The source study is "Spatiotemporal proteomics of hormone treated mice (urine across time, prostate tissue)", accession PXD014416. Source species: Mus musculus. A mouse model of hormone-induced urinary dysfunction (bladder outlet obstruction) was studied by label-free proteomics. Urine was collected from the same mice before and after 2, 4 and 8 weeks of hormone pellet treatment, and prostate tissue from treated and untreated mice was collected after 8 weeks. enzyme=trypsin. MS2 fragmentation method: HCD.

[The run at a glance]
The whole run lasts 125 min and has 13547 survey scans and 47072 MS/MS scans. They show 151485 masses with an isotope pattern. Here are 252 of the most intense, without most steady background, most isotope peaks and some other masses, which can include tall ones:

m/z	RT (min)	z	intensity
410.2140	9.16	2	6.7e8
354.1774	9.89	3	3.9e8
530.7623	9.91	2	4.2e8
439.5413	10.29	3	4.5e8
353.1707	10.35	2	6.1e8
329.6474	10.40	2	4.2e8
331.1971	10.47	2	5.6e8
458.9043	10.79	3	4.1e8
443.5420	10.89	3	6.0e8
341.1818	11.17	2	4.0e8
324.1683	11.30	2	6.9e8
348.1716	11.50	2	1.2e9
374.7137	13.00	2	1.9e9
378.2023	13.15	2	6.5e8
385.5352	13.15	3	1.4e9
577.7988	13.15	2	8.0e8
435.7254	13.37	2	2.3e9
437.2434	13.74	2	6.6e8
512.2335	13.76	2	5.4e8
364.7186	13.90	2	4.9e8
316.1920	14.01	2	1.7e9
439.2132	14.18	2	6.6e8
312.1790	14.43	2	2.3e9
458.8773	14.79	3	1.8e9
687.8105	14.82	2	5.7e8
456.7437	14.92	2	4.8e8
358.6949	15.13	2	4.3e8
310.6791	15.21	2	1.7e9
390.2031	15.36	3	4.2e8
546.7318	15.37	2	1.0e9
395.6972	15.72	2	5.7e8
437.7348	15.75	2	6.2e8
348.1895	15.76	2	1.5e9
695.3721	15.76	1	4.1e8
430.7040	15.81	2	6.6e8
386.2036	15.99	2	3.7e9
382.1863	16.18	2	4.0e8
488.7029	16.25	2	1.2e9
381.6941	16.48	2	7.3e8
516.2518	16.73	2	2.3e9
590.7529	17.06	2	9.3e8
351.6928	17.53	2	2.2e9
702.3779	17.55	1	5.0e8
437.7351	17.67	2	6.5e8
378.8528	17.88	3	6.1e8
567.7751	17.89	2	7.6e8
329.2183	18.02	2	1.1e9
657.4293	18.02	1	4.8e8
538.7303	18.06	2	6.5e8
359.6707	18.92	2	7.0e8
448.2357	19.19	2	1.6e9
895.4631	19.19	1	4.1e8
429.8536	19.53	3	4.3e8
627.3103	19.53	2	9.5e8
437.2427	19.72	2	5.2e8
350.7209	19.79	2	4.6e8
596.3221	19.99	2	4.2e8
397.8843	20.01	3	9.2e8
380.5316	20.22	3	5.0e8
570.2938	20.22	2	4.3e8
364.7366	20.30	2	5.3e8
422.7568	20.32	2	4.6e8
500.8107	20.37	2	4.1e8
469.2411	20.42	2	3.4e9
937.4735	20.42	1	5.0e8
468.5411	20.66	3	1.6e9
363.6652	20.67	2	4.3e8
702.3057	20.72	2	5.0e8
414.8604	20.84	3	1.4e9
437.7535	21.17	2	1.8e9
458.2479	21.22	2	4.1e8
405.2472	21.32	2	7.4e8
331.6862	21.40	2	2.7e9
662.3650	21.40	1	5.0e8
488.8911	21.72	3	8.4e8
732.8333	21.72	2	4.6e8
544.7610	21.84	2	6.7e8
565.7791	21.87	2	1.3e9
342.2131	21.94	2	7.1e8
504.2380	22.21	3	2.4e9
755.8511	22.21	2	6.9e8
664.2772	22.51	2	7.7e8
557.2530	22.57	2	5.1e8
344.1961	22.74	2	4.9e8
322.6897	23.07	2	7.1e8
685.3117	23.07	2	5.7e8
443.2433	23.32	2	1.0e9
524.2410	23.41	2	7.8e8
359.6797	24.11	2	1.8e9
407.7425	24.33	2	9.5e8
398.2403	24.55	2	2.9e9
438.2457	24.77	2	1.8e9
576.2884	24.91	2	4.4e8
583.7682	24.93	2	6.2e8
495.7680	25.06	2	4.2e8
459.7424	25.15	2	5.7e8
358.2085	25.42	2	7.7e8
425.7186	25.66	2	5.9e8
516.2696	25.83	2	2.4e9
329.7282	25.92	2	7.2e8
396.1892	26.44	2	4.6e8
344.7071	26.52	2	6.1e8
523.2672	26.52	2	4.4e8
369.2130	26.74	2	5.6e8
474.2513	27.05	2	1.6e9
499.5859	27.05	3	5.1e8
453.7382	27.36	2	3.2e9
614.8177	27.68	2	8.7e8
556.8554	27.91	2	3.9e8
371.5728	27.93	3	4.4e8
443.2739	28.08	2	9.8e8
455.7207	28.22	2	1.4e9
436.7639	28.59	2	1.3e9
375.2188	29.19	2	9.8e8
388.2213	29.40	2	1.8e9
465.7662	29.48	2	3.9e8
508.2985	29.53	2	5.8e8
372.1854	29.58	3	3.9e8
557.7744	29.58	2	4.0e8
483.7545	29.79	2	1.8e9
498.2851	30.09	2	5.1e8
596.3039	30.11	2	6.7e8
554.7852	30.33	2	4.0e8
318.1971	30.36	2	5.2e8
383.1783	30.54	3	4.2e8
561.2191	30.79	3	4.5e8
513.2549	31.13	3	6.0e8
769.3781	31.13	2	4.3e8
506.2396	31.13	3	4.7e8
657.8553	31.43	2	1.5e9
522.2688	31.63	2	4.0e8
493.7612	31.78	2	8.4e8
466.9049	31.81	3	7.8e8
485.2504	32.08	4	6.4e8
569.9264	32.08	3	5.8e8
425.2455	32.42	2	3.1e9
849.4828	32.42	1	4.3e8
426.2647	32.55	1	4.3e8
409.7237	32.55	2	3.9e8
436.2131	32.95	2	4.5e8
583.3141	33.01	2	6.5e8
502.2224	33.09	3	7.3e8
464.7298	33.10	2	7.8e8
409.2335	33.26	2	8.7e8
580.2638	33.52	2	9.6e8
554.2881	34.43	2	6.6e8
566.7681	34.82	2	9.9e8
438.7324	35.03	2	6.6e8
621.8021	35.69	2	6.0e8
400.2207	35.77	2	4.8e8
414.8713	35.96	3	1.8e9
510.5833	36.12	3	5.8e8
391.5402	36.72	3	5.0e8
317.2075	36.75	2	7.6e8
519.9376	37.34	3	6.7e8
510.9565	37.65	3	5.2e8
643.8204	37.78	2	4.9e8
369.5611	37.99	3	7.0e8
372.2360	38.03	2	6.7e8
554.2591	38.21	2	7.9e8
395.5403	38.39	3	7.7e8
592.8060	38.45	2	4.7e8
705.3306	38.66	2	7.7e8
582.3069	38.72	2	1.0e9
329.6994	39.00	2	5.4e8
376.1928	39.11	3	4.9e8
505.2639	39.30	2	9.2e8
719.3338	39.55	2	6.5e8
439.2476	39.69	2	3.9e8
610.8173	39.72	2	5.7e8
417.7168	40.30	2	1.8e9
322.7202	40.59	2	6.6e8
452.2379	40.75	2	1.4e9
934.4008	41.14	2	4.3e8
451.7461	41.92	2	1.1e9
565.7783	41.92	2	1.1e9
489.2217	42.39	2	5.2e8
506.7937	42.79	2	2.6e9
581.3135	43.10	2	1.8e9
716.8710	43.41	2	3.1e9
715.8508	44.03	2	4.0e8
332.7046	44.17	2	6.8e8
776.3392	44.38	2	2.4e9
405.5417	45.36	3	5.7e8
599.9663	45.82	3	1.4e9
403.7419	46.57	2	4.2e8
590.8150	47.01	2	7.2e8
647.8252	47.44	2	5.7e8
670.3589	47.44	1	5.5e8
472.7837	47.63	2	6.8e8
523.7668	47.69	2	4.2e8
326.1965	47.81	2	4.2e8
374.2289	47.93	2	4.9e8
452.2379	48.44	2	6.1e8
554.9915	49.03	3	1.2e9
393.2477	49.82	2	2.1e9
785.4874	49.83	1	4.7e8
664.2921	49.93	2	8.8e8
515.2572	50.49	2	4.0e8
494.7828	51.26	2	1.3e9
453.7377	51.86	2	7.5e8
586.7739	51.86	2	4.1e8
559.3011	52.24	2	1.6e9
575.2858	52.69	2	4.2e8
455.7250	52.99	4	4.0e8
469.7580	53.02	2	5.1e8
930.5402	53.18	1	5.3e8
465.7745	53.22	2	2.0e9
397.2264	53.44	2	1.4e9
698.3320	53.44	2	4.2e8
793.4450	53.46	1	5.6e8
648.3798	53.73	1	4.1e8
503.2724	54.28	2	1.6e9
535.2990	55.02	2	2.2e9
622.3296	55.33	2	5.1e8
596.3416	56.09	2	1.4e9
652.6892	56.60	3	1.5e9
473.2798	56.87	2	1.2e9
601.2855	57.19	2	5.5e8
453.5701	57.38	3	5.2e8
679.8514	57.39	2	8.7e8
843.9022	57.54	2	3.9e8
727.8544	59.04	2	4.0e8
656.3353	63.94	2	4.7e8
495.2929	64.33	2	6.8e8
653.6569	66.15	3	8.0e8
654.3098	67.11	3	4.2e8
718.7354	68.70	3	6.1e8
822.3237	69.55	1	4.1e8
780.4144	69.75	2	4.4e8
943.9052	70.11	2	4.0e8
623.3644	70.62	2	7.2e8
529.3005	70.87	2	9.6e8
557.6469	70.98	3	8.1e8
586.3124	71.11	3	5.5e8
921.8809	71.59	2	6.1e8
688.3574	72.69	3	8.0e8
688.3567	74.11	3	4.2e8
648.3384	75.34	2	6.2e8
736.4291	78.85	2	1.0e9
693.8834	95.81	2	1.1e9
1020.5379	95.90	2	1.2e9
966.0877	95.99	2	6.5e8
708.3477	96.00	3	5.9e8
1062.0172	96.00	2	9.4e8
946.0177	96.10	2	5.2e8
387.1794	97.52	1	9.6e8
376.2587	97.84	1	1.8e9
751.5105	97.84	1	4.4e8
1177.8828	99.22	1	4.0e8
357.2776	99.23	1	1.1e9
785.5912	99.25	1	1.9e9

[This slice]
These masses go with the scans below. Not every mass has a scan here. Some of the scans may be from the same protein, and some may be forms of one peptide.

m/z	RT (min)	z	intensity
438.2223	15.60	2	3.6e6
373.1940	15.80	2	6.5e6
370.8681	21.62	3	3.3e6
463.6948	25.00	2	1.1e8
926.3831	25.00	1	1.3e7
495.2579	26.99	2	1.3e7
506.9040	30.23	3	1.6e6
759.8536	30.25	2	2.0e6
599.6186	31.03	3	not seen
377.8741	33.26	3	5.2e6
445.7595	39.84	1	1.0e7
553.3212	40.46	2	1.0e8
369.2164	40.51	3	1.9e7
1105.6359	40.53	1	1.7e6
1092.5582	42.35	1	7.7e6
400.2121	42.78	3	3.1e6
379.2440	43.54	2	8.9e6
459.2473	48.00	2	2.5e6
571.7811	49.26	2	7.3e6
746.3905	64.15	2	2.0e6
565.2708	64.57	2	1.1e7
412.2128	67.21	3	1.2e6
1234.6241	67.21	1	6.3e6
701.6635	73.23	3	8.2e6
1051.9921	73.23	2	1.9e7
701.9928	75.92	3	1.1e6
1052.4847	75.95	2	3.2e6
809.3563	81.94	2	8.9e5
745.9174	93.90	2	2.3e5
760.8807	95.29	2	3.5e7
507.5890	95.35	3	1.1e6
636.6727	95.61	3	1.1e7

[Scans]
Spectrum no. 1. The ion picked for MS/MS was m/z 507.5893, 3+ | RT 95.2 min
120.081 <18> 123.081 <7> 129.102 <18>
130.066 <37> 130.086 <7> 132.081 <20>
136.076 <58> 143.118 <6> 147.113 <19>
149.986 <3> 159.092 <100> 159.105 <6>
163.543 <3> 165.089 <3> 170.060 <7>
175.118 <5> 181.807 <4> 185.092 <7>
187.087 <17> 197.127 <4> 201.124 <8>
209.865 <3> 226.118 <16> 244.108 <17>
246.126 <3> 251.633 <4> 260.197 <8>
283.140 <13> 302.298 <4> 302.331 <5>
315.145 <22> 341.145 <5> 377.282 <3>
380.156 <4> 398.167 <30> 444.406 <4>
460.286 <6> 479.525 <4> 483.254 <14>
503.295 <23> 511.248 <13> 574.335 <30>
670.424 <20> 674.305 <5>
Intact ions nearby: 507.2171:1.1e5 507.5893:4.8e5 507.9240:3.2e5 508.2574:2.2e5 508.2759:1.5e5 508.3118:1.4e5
Rank 1: DPQGIYSWAGWIK, probability 0.99
From: 9530003J23Rik protein (Lyz3, Q8BM26)
Assignments:
y1 +K: 147.113
y2 +I: 260.197
y4 +GW: 503.295
y5 +A: 574.335
b3 +DPQ: 341.145
b4 +G: 398.167
b5 +I: 511.248
y1-H2O: 129.102
y1-NH3: 130.086
b4-H2O: 380.156
a2: 185.092
a5: 483.254
int(PQ): 226.118
int(GW): 244.108
int(PQG): 283.140
int(WAG): 315.145
imm. Y: 136.076
imm. W: 159.092

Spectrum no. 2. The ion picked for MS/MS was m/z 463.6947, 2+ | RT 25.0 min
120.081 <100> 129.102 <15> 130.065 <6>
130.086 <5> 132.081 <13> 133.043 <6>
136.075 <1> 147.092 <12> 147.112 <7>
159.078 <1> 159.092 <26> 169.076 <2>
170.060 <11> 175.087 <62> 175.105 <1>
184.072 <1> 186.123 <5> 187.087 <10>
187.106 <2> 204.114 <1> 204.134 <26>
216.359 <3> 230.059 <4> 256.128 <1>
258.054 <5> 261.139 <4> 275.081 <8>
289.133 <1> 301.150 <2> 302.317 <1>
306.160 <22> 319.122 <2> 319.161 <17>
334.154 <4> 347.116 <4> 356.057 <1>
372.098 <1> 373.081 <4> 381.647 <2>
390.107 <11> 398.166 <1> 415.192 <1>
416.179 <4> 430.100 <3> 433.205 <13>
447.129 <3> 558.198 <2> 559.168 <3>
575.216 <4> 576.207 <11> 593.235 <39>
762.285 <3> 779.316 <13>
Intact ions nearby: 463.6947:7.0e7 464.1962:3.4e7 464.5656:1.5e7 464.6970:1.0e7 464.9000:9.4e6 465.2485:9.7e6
Rank 1: FWC(cam)NDGK, probability 0.99
From: 9530003J23Rik protein (Lyz3, Q8BM26)
Assignments:
y1 +K: 147.112
y2 +G: 204.134
y3 +D: 319.161
y4 +N: 433.205
y5 +C(cam): 593.235
y6 +W: 779.316
b2 +FW: 334.154
y1-H2O: 129.102
y1-NH3: 130.086
y2-H2O: 186.123
y2-NH3: 187.106
y3-H2O: 301.150
y4-H2O: 415.192
y4-NH3: 416.179
y5-NH3: 576.207
y6-NH3: 762.285
y6-NH3^2: 381.647
a2: 306.160
int(C(cam)N): 275.081
int(WC(cam)-CO): 319.122
int(WC(cam)): 347.116
int(C(cam)ND): 390.107
int(C(cam)NDG): 447.129
imm. F: 120.081
imm. C(cam): 133.043
imm. W: 159.092

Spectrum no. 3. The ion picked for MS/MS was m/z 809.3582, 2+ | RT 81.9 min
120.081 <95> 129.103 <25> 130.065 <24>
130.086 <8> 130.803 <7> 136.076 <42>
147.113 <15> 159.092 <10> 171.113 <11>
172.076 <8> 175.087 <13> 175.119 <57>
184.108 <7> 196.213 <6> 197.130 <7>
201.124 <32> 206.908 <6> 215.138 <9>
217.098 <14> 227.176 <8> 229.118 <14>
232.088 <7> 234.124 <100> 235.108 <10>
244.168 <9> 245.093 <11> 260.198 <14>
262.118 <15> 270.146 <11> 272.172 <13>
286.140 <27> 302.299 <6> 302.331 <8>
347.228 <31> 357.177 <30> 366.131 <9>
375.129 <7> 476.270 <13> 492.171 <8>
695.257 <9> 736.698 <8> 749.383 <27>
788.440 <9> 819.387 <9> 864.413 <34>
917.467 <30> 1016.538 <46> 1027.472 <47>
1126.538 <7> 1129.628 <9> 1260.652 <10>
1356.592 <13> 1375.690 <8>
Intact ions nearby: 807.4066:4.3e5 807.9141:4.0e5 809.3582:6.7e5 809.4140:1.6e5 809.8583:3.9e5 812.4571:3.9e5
Rank 1: NFDDVYDSWESIK, probability 0.99
From: Alpha-galactosidase A (Gla, P51569)
Assignments:
y1 +K: 147.113
y2 +I: 260.198
y3 +S: 347.228
y4 +E: 476.270
y6 +SW: 749.383
y7 +D: 864.413
y8 +Y: 1027.472
y9 +V: 1126.538
y11 +DD: 1356.592
b2 +NF: 262.118
b4 +DD: 492.171
y1-H2O: 129.103
y1-NH3: 130.086
b2-NH3: 245.093
a2: 234.124
int(SI): 201.124
int(YDS): 366.131
imm. F: 120.081
imm. Y: 136.076
imm. W: 159.092

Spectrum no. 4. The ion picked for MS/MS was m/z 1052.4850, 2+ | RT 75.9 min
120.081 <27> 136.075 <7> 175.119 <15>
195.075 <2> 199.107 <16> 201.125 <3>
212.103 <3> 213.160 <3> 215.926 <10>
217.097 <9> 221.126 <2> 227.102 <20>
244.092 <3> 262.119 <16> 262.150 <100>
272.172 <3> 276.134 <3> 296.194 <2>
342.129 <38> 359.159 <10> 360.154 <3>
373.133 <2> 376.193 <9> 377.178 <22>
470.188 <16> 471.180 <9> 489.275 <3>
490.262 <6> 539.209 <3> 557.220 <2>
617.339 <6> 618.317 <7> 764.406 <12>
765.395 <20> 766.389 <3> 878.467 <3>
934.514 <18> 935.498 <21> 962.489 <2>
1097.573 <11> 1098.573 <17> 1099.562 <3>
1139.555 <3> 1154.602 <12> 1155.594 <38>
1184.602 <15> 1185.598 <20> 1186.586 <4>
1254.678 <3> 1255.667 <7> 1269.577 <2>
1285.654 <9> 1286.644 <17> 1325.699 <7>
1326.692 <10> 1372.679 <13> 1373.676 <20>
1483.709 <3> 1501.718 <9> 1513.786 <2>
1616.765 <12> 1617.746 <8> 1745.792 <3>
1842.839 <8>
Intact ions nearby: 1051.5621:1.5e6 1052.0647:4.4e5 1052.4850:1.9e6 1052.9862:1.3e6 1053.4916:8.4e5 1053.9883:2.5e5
Rank 1: FNPEDQSTSYGIFQIN(deam)SR, probability 0.99
From: 9530003J23Rik protein (Lyz3, Q8BM26)
Assignments:
y1 +R: 175.119
y2 +S: 262.150
y3 +N(deam): 377.178
y4 +I: 490.262
y5 +Q: 618.317
y6 +F: 765.395
y7 +I: 878.467
y8 +G: 935.498
y9 +Y: 1098.573
y10 +S: 1185.598
y11 +T: 1286.644
y12 +S: 1373.676
y13 +Q: 1501.718
y14 +D: 1616.765
y15 +E: 1745.792
b2 +FN: 262.119
b16: 1842.839
y3-NH3: 360.154
y13-H2O: 1483.709
b4-NH3: 471.180
int(PE-CO): 199.107
int(NP): 212.103
int(PE): 227.102
int(DQ): 244.092
int(FQ): 276.134
int(PED): 342.129
int(EDQ): 373.133
int(PEDQ): 470.188
int(PEDQS): 557.220
imm. F: 120.081
imm. Y: 136.075

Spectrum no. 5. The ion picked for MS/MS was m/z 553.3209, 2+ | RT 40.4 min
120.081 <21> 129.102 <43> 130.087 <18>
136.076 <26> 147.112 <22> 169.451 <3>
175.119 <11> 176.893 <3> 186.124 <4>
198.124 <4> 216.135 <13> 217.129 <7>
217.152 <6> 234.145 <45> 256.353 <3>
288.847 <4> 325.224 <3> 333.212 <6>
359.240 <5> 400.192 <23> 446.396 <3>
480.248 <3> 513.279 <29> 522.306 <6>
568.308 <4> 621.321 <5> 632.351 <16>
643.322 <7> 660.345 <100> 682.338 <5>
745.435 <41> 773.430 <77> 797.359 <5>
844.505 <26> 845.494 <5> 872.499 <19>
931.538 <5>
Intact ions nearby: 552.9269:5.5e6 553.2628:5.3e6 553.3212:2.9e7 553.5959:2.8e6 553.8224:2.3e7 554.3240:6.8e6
Rank 1: RQDLFIVSK, probability 0.99
From: Aldo-keto reductase family 1 member B1 (Akr1b1, P45376)
Assignments:
y1 +K: 147.112
y2 +S: 234.145
y3 +V: 333.212
b3 +RQD: 400.192
b4 +L: 513.279
b5 +F: 660.345
b6 +I: 773.430
b7 +V: 872.499
y1-H2O: 129.102
y1-NH3: 130.087
y2-H2O: 216.135
b5-NH3: 643.322
a5: 632.351
a6: 745.435
a7: 844.505
imm. F: 120.081

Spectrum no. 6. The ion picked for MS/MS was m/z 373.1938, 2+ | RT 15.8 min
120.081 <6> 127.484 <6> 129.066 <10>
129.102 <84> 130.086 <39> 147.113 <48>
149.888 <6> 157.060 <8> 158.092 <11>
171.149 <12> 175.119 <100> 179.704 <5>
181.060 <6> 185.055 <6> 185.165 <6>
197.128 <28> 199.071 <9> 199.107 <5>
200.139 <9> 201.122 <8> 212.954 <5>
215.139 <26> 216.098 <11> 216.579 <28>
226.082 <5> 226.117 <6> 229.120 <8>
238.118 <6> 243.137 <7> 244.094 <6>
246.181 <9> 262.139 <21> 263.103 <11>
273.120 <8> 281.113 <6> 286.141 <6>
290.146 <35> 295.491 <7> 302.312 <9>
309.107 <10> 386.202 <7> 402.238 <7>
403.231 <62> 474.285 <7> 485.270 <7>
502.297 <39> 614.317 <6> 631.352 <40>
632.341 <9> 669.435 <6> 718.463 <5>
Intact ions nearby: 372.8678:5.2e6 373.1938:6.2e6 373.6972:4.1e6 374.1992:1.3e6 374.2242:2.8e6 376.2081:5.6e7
Rank 1: no confident match

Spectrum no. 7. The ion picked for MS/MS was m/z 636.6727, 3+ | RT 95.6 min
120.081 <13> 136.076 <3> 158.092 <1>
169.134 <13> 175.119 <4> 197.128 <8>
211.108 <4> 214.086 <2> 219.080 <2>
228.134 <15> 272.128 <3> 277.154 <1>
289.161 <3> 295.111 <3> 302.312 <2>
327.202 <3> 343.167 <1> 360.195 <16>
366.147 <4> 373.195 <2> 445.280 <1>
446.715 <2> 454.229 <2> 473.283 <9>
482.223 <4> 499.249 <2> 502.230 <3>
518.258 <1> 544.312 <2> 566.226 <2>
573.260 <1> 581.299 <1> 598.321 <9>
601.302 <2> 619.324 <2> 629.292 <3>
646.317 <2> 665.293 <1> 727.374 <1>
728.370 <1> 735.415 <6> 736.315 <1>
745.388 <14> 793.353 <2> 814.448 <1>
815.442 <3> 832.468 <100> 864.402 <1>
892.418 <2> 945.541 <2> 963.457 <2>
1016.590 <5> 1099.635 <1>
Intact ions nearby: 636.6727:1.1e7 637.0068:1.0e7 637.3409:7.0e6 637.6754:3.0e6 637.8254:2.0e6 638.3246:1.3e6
Rank 1: MNFLAAM(ox)PALPSSITSLK, probability 0.40; alternatively M(ox)NFLAAMPALPSSITSLK, probability 0.20; alternatively anything else, probability 0.40
The doubt is over which residue is modified.
From: Leucine-rich repeat serine/threonine-protein kinase 2 (Lrrk2, Q5S006), if the peptide is right
Assignments (top candidate):
y7: 735.415
y8 +P: 832.468
y9 +L: 945.541
y9^2: 473.283
y10 +A: 1016.590
b8: 892.418
b9 +A: 963.457
y8-H2O: 814.448
y8-NH3: 815.442
a8: 864.402
int(AM(ox)): 219.080
imm. F: 120.081

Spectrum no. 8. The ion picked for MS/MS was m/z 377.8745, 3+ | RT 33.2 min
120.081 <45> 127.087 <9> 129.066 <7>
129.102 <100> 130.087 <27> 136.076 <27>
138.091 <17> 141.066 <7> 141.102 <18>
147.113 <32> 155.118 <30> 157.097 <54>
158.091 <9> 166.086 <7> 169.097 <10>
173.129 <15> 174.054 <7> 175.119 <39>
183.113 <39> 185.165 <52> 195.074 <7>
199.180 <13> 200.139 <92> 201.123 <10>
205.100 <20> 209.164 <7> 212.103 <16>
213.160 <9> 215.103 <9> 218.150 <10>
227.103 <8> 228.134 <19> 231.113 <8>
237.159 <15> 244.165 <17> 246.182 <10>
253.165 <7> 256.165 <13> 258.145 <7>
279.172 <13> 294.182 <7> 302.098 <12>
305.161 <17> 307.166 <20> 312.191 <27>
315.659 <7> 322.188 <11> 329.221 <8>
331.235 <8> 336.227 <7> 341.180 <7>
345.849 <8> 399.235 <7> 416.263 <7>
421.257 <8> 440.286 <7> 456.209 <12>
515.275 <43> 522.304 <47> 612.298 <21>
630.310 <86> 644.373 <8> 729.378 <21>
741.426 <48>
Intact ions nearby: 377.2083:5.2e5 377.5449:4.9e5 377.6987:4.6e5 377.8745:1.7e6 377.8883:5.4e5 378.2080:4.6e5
Rank 1: KEEKDVNLR via the M+1 peak, probability 0.65; alternatively anything else, probability 0.35
From: Rho guanine nucleotide exchange factor 12 (Arhgef12, Q8R4H2), if the peptide is right
Assignments:
y1 +R: 175.119
b2 +KE: 258.145
b5 +EKD: 630.310
b5^2: 315.659
b6 +V: 729.378
y1-NH3: 158.091
b5-H2O: 612.298

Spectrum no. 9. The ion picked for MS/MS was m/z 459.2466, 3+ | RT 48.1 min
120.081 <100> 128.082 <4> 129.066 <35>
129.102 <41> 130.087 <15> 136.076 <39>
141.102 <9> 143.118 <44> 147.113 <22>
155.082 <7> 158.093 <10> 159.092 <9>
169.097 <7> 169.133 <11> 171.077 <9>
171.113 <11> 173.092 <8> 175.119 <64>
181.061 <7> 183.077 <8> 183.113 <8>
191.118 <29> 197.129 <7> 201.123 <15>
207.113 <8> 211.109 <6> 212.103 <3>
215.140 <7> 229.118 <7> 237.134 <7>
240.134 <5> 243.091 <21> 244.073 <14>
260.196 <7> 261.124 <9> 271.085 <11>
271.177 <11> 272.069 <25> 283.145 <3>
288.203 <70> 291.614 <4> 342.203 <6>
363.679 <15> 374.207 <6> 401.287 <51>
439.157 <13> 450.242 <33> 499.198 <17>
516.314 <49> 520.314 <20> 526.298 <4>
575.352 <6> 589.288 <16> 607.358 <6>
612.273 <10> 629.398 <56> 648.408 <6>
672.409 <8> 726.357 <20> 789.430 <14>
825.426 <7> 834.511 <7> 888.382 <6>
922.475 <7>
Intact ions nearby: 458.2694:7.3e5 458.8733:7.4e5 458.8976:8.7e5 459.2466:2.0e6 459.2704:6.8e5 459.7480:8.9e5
Rank 1: unknown

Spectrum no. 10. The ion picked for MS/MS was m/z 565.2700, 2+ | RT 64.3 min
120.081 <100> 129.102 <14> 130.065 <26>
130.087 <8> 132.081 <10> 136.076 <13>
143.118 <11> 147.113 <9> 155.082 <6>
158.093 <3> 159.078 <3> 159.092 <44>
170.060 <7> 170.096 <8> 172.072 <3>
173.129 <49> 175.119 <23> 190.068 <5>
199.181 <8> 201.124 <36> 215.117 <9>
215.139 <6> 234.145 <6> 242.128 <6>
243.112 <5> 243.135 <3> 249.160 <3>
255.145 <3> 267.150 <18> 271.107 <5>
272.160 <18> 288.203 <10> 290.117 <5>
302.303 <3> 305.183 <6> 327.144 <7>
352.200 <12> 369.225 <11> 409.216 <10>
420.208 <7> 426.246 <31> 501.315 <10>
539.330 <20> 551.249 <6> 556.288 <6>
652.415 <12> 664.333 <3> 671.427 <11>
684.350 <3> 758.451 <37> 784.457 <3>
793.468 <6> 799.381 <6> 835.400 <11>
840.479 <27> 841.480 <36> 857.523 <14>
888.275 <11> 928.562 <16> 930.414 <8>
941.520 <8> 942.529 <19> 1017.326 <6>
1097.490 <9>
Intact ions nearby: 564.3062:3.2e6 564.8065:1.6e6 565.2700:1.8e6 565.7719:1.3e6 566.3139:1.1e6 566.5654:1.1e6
Rank 1: FFGNLMDASK, probability 0.99
From: Phosphoglucomutase-1 (Pgm1, Q9D0F9)
Assignments:
y1 +K: 147.113
y2 +S: 234.145
y3 +A: 305.183
y4 +D: 420.208
y5 +M: 551.249
y6 +L: 664.333
y8 +GN: 835.400
y1-H2O: 129.102
y1-NH3: 130.087
a2: 267.150
imm. F: 120.081

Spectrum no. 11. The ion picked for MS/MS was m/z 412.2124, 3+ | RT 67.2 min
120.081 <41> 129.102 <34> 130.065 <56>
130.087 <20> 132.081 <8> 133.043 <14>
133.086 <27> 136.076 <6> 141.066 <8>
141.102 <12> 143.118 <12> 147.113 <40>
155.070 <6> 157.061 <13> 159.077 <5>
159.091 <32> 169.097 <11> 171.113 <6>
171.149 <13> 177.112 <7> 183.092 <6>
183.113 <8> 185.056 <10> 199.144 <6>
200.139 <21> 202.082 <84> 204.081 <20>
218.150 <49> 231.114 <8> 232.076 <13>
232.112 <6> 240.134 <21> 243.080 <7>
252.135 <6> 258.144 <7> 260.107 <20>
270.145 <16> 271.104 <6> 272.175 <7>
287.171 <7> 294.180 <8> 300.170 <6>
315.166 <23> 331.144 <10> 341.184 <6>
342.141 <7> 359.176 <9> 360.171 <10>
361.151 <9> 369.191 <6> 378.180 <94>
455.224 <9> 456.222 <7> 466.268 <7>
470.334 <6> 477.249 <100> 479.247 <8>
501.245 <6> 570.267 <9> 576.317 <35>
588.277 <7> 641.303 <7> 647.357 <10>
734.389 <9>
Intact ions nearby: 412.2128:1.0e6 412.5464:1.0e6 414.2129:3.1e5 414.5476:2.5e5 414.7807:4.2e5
Rank 1: SNIWSAVVC(cam)AK, probability 0.99
From: 9530003J23Rik protein (Lyz3, Q8BM26)
Assignments:
y1 +K: 147.113
y2 +A: 218.150
y3 +C(cam): 378.180
y4 +V: 477.249
y5 +V: 576.317
y6 +A: 647.357
y7 +S: 734.389
b2 +SN: 202.082
b3 +I: 315.166
b4 +W: 501.245
b5 +S: 588.277
y1-H2O: 129.102
y1-NH3: 130.087
y2-H2O: 200.139
y3-H2O: 360.171
y3-NH3: 361.151
b2-NH3: 185.056
b5-H2O: 570.267
b6-H2O: 641.303
a3: 287.171
int(SA-H2O): 141.066
int(AV-CO): 143.118
int(SA): 159.077
int(AV): 171.113
int(VV-CO): 171.149
int(VV): 199.144
int(C(cam)A-CO): 204.081
int(C(cam)A): 232.076
int(VC(cam)-CO): 232.112
int(SAV-H2O): 240.134
int(SAV): 258.144
int(VC(cam)): 260.107
int(IW-CO): 272.175
int(IW): 300.170
int(VC(cam)A): 331.144
int(VVC(cam)): 359.176
imm. C(cam): 133.043
imm. W: 159.091

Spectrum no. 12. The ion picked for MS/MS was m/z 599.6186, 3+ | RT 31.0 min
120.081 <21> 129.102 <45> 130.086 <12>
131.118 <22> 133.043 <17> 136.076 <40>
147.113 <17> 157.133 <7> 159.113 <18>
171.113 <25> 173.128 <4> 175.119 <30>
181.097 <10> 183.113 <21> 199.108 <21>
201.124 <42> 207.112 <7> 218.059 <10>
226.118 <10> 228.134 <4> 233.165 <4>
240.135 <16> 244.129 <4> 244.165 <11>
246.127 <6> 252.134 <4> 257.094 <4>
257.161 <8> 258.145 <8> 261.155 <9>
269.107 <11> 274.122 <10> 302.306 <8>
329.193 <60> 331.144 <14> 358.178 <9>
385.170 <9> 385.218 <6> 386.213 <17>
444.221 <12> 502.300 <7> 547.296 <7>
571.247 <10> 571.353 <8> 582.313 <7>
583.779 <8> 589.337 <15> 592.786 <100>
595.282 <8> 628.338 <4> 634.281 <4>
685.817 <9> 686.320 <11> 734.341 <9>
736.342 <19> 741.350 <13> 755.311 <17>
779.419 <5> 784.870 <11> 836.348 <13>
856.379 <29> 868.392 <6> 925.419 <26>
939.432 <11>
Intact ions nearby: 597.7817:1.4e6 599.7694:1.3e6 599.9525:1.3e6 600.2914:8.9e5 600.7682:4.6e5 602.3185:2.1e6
Rank 1: EVPTADPTGVDRDDGPR, probability 0.99
From: LRAT domain containing 1 (Lratd2, D3YXJ5)
Assignments:
y1 +R: 175.119
y3 +GP: 329.193
y4 +D: 444.221
y6^2 +RD: 358.178
y11^2: 592.786
y13^2 +AD: 685.817
y14^2 +T: 736.342
y15^2 +P: 784.870
y11-H2O^2: 583.779
a2: 201.124
int(TGV-H2O): 240.135
int(TGV): 258.145
int(PTAD): 385.170
y13^2 isotope: 686.320

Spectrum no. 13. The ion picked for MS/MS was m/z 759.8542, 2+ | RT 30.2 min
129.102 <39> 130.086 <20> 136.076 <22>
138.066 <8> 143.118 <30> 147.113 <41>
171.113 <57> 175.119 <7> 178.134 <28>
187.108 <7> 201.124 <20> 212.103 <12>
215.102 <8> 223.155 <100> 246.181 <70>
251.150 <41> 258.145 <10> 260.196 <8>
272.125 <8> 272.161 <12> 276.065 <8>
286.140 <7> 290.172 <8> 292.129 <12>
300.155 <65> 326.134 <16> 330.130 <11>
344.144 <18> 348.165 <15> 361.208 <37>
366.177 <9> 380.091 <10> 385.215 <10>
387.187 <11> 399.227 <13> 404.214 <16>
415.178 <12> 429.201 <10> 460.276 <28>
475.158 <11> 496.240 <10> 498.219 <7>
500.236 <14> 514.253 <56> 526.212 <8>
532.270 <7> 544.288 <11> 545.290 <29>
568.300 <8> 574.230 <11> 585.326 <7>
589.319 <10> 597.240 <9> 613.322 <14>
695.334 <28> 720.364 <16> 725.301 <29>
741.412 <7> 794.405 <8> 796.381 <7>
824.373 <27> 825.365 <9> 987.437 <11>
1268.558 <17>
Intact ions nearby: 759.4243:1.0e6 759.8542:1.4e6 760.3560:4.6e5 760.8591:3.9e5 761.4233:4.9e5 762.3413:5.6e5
Rank 1: HIDC(cam)AQVYQNE(me)K, probability 0.90
From: Aldo-keto reductase family 1 member B1 (Akr1b1, P45376)
Assignments:
y1 +K: 147.113
y2 +E(me): 290.172
y3 +N: 404.214
y4 +Q: 532.270
y5 +Y: 695.334
y6 +V: 794.405
y10: 1268.558
b2 +HI: 251.150
b3 +D: 366.177
b4 +C(cam): 526.212
b5 +A: 597.240
b6 +Q: 725.301
b7 +V: 824.373
b8 +Y: 987.437
y1-H2O: 129.102
y1-NH3: 130.086
y2-H2O: 272.161
y3-NH3: 387.187
b3-H2O: 348.165
a2: 223.155
a7: 796.381
int(DC(cam)): 276.065
int(YQ): 292.129
int(DC(cam)AQ): 475.158
imm. Y: 136.076

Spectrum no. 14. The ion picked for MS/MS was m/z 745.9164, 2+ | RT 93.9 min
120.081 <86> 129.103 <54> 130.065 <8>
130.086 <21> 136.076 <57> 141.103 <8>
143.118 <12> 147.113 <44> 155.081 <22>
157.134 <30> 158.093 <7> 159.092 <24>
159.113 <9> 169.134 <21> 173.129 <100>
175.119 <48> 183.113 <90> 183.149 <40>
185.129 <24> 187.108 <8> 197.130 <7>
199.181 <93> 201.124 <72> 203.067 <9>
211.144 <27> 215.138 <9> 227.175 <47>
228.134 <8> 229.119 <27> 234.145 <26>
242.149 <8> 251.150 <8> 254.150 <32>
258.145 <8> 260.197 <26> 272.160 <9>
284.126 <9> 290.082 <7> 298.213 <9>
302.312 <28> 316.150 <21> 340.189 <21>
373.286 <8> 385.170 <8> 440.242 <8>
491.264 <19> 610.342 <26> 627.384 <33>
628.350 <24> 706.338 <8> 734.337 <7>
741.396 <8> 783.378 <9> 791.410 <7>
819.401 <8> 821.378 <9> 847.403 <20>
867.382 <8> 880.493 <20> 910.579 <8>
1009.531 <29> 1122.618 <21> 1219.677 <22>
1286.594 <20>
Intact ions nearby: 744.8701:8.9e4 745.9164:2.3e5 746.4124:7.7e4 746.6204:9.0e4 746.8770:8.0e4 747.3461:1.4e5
Rank 1: VTAPLEC(cam)SFLLLK, probability 0.99
From: Zinc finger TRAF-type-containing protein 1 (Zftraf1, P0DW87)
Assignments:
y1 +K: 147.113
y2 +L: 260.197
y3 +L: 373.286
y7: 880.493
y8 +E: 1009.531
y9 +L: 1122.618
y10 +P: 1219.677
y10^2: 610.342
b2 +VT: 201.124
b3 +A: 272.160
y1-H2O: 129.103
y1-NH3: 130.086
b2-H2O: 183.113
b3-H2O: 254.150
a2: 173.129
int(PLE): 340.189
imm. F: 120.081

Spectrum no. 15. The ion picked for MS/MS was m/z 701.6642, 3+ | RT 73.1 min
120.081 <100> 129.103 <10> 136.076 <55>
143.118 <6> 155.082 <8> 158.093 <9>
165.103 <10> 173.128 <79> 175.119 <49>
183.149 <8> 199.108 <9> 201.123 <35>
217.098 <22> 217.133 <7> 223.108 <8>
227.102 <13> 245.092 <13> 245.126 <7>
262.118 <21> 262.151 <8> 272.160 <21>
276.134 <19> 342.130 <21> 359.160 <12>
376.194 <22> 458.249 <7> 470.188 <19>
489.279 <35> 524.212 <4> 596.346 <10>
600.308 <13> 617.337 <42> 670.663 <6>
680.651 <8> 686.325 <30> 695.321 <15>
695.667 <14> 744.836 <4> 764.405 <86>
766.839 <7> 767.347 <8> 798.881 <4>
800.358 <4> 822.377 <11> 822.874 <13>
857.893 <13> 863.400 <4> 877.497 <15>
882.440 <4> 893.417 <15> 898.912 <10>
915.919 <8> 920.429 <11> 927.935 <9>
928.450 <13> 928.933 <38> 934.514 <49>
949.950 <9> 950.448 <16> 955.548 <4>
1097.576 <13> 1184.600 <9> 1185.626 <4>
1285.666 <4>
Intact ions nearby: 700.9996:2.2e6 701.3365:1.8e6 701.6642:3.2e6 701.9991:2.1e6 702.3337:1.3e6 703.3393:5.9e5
Against scan 4, this peptide measures about 0.98 Da lighter. Recurring here: that scan's b2, y1 and y2. Moved by the same mass: scan 4's y3 to 376.194, y4 to 489.279, y5 to 617.337, y6 to 764.405, y7 to 877.497.
Rank 1: FNPEDQSTSYGIFQINSR, probability 0.99
From: 9530003J23Rik protein (Lyz3, Q8BM26)
Assignments:
y1 +R: 175.119
y2 +S: 262.151
y3 +N: 376.194
y4 +I: 489.279
y5 +Q: 617.337
y6 +F: 764.405
y7 +I: 877.497
y8 +G: 934.514
y9 +Y: 1097.576
y10 +S: 1184.600
y11 +T: 1285.666
b2 +FN: 262.118
y1-NH3: 158.093
y2-NH3: 245.126
y5-NH3: 600.308
b2-NH3: 245.092
precursor-H2O^3: 695.667
int(PE-CO): 199.108
int(PE): 227.102
int(FQ): 276.134
int(PED): 342.130
int(PEDQ): 470.188
imm. F: 120.081
imm. Y: 136.076

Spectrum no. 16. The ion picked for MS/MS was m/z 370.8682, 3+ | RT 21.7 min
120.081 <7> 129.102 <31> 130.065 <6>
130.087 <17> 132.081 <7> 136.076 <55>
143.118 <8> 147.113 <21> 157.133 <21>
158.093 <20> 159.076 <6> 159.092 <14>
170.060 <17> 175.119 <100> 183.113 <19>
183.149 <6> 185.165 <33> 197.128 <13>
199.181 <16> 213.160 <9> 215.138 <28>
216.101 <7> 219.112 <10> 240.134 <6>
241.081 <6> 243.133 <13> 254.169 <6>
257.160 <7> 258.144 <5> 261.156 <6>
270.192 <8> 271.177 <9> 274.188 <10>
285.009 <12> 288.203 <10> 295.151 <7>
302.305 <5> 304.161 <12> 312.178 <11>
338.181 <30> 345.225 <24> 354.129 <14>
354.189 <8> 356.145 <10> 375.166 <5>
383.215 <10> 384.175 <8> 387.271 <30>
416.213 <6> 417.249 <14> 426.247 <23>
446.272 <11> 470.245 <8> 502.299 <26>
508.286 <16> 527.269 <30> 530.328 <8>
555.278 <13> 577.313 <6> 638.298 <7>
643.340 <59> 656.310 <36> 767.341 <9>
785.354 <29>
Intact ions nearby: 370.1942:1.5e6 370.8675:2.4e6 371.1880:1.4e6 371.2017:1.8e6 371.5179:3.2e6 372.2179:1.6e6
Rank 1: VLLEEGSAHR, probability 0.99
From: Ubiquitin-like protein 4A (Ubl4a, P21126)
Assignments:
y1 +R: 175.119
y2 +H: 312.178
y3 +A: 383.215
y4 +S: 470.245
y5 +G: 527.269
y6 +E: 656.310
y7 +E: 785.354
b2 +VL: 213.160
y1-NH3: 158.093
y2-NH3: 295.151
y6-H2O: 638.298
y7-H2O: 767.341
y7-H2O^2: 384.175
a2: 185.165

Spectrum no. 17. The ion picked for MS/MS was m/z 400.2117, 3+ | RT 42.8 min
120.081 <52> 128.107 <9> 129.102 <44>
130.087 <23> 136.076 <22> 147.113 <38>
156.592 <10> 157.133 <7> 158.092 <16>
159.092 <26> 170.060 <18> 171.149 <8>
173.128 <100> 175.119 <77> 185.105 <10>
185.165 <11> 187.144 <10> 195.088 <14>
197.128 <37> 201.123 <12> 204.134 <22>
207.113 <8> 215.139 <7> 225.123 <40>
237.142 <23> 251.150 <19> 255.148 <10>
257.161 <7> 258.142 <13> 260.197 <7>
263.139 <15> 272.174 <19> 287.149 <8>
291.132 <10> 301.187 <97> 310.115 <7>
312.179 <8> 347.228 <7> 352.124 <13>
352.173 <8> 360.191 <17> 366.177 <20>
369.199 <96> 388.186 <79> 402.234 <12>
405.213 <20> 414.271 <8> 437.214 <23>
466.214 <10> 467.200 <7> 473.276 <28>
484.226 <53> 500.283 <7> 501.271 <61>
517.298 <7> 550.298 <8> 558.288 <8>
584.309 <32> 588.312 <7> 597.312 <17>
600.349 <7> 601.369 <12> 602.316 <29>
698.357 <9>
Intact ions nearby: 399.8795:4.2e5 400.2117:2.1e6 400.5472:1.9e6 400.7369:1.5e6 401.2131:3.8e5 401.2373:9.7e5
Rank 1: VPYIEERHR, probability 0.60; alternatively LHDALMELQK via the M+1 peak, probability 0.20; alternatively anything else, probability 0.20
Another sequence also explains some of the peaks.
From: CTP synthase 2 (Ctps2, P70303), if the peptide is right
Assignments (top candidate):
y1 +R: 175.119
y2 +H: 312.179
y2^2: 156.592
b2 +VP: 197.128
b3 +Y: 360.191
b4 +I: 473.276
b5 +E: 602.316
y1-NH3: 158.092
b5-H2O: 584.309
imm. Y: 136.076

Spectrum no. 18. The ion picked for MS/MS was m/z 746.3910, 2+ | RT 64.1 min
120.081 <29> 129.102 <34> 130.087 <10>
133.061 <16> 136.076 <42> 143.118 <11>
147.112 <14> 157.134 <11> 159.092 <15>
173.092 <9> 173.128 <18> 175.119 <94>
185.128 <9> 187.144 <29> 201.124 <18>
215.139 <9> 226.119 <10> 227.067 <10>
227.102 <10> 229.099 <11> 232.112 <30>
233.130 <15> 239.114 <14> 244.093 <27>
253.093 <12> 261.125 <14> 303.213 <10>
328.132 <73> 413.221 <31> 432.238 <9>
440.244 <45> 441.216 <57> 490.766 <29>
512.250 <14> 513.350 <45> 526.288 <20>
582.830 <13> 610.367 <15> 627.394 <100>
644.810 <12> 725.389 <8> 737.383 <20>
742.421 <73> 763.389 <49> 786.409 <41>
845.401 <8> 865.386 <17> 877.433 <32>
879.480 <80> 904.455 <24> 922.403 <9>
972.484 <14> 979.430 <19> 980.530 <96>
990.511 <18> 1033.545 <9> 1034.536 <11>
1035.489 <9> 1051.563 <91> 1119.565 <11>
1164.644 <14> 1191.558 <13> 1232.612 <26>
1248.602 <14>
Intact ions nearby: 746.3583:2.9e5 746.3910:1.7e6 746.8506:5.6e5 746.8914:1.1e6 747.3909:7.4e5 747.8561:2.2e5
Rank 1: C(pyrocam)LALATHDNPLKR, probability 0.70; alternatively anything else, probability 0.30
From: Sarcoplasmic/endoplasmic reticulum calcium ATPase 2 (Atp2a2, O55143), if the peptide is right
Assignments:
y1 +R: 175.119
y2 +K: 303.213
y4 +PL: 513.350
y5 +N: 627.394
y6 +D: 742.421
y7 +H: 879.480
y7^2: 440.244
y8 +T: 980.530
y8^2: 490.766
y9 +A: 1051.563
y9^2: 526.288
y10 +L: 1164.644
y10^2: 582.830
b3 +C(pyrocam)LA: 328.132
b4 +L: 441.216
b5 +A: 512.250
b8 +THD: 865.386
b9 +N: 979.430
y5-NH3: 610.367
y6-NH3: 725.389
y9-H2O: 1033.545
y9-NH3: 1034.536
a2: 229.099
a4: 413.221
precursor-H2O^2: 737.383
int(LA-CO): 157.134
int(AT): 173.092
int(LA): 185.128
int(TH): 239.114
int(HD): 253.093

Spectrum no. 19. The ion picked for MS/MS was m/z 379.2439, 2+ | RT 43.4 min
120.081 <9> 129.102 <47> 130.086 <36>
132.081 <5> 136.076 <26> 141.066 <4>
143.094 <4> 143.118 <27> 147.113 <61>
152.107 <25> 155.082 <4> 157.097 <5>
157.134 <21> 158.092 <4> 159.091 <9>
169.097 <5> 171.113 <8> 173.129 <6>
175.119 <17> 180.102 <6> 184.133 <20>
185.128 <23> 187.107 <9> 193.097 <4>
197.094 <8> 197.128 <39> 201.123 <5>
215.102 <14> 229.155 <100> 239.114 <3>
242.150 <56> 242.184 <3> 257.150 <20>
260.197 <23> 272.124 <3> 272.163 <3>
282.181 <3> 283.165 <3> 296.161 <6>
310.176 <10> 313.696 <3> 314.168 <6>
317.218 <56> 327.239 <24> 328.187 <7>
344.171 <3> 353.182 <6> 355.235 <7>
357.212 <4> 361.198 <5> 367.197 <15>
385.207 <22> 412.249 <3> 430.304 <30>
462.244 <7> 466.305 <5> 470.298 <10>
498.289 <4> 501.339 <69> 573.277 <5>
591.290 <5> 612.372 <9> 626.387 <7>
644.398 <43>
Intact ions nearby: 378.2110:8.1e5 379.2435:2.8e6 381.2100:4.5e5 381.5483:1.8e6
Rank 1: IVDAVIK, probability 0.40; alternatively IAAELLK, probability 0.15; alternatively anything else, probability 0.45
Another sequence also explains some of the peaks.
Assignments (top candidate):
y1 +K: 147.113
y2 +I: 260.197
y4 +AV: 430.304
y6 +VD: 644.398
b3 +IVD: 328.187
b5 +AV: 498.289
y1-H2O: 129.102
y1-NH3: 130.086
y2-H2O: 242.184
y6-H2O: 626.387
y6-H2O^2: 313.696
b3-H2O: 310.176
a5: 470.298
int(VDAV): 385.207

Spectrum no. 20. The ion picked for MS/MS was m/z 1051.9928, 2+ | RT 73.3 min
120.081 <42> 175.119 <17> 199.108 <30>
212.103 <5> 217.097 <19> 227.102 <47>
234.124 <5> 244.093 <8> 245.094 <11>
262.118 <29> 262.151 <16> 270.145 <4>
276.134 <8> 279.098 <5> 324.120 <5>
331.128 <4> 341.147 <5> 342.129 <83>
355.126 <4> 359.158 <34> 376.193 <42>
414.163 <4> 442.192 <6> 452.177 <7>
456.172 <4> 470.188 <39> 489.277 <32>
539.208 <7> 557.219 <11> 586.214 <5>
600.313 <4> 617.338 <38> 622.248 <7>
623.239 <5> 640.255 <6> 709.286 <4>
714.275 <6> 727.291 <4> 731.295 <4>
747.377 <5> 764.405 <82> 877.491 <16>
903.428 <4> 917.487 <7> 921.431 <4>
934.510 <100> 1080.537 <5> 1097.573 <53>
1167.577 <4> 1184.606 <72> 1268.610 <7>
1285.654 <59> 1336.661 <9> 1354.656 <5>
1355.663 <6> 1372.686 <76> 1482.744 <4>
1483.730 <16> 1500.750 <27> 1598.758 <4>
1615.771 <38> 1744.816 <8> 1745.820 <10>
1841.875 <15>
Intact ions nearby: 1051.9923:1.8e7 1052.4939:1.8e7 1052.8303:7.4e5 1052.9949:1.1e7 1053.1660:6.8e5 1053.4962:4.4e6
Same neutral mass as scan 15, in a different charge state and at about the same time. The peaks in common include that scan's y4, y5, y6, y7, y8, y9, y10 and y11.
Rank 1: FNPEDQSTSYGIFQINSR, probability 0.99
From: 9530003J23Rik protein (Lyz3, Q8BM26)
Assignments:
y1 +R: 175.119
y2 +S: 262.151
y3 +N: 376.193
y4 +I: 489.277
y5 +Q: 617.338
y6 +F: 764.405
y7 +I: 877.491
y8 +G: 934.510
y9 +Y: 1097.573
y10 +S: 1184.606
y11 +T: 1285.654
y12 +S: 1372.686
y13 +Q: 1500.750
y14 +D: 1615.771
y15 +E: 1744.816
y16 +P: 1841.875
y16^2: 921.431
b2 +FN: 262.118
b6: 731.295
y5-NH3: 600.313
y6-NH3: 747.377
y8-NH3: 917.487
y9-NH3: 1080.537
y10-NH3: 1167.577
y12-NH3: 1355.663
y13-H2O: 1482.744
y13-NH3: 1483.730
y14-NH3: 1598.758
b2-NH3: 245.094
b5-NH3: 586.214
b6-NH3: 714.275
a2: 234.124
int(PE-CO): 199.108
int(NP): 212.103
int(PE): 227.102
int(DQ): 244.093
int(FQ): 276.134
int(PED-H2O): 324.120
int(NPE): 341.147
int(PED): 342.129
int(NPED): 456.172
int(PEDQ): 470.188
int(PEDQS): 557.219
imm. F: 120.081
y15 isotope: 1745.820

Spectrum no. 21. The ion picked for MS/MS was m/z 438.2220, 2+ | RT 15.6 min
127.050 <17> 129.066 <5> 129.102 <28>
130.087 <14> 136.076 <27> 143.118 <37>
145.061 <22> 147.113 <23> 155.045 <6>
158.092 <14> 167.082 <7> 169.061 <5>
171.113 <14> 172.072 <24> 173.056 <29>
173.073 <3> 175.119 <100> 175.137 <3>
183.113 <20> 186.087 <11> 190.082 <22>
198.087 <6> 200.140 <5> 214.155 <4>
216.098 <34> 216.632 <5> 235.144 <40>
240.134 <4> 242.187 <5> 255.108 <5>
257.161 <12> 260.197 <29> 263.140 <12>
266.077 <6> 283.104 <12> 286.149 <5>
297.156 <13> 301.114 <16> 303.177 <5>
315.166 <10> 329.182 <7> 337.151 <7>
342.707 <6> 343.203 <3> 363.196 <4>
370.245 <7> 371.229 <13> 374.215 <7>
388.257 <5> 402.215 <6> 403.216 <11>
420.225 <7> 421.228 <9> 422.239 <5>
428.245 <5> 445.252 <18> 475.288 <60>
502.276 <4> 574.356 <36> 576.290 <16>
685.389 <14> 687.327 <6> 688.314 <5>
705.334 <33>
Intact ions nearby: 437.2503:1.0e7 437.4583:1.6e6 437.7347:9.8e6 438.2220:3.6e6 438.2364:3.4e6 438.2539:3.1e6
Rank 1: AVEMAAQR, probability 0.99
From: Glycerol-3-phosphate phosphatase (Pgp, Q8CHP8)
Assignments:
y1 +R: 175.119
y2 +Q: 303.177
y3 +A: 374.215
y4 +A: 445.252
y5 +M: 576.290
y6 +E: 705.334
b2 +AV: 171.113
y1-NH3: 158.092
y2-NH3: 286.149
y6-H2O: 687.327
y6-NH3: 688.314
a2: 143.118

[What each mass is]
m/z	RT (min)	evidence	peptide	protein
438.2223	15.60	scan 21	AVEMAAQR	Pgp
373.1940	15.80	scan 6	unlabelled	-
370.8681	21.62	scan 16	VLLEEGSAHR	Ubl4a
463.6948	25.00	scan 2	FWC(cam)NDGK	Lyz3
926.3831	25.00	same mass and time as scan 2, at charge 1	FWC(cam)NDGK	Lyz3
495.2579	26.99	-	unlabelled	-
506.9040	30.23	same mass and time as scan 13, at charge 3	HIDC(cam)AQVYQNE(me)K	Akr1b1
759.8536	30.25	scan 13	HIDC(cam)AQVYQNE(me)K	Akr1b1
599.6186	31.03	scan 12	EVPTADPTGVDRDDGPR	Lratd2
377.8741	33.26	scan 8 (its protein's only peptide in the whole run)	KEEKDVNLR via the M+1 peak (uncertain)	Arhgef12, if the peptide is right (rests on one peptide)
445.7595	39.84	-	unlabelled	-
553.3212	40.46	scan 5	RQDLFIVSK	Akr1b1
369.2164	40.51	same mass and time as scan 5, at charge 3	RQDLFIVSK	Akr1b1
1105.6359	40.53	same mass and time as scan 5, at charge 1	RQDLFIVSK	Akr1b1
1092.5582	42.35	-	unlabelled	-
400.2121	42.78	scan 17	VPYIEERHR (uncertain)	Ctps2, if the peptide is right
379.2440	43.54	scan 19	IVDAVIK (only a guess)	-
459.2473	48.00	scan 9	unlabelled	-
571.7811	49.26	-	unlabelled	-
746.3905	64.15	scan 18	C(pyrocam)LALATHDNPLKR (uncertain)	Atp2a2, if the peptide is right
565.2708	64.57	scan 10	FFGNLMDASK	Pgm1
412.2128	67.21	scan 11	SNIWSAVVC(cam)AK	Lyz3
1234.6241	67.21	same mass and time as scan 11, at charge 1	SNIWSAVVC(cam)AK	Lyz3
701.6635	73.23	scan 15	FNPEDQSTSYGIFQINSR	Lyz3
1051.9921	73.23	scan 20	FNPEDQSTSYGIFQINSR	Lyz3
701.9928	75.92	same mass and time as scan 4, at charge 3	FNPEDQSTSYGIFQIN(deam)SR	Lyz3
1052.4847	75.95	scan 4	FNPEDQSTSYGIFQIN(deam)SR	Lyz3
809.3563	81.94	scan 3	NFDDVYDSWESIK	Gla
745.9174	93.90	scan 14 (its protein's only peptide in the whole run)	VTAPLEC(cam)SFLLLK	Zftraf1 (rests on one peptide)
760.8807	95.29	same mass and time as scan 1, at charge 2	DPQGIYSWAGWIK	Lyz3
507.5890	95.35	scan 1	DPQGIYSWAGWIK	Lyz3
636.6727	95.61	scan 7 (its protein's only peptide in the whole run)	MNFLAAM(ox)PALPSSITSLK (only a guess)	Lrrk2, if the peptide is right (rests on one peptide)

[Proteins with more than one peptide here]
- Scans 1, 2, 4, 11, 15 and 20: 4 peptides of 9530003J23Rik protein (Lyz3, Q8BM26). These scans cover residues 66-90, 108-118 and 123-135 of its 151 residues.
- Scans 5 and 13: 2 peptides of Aldo-keto reductase family 1 member B1 (Akr1b1, P45376). These scans cover residues 42-53 and 70-78 of its 316 residues.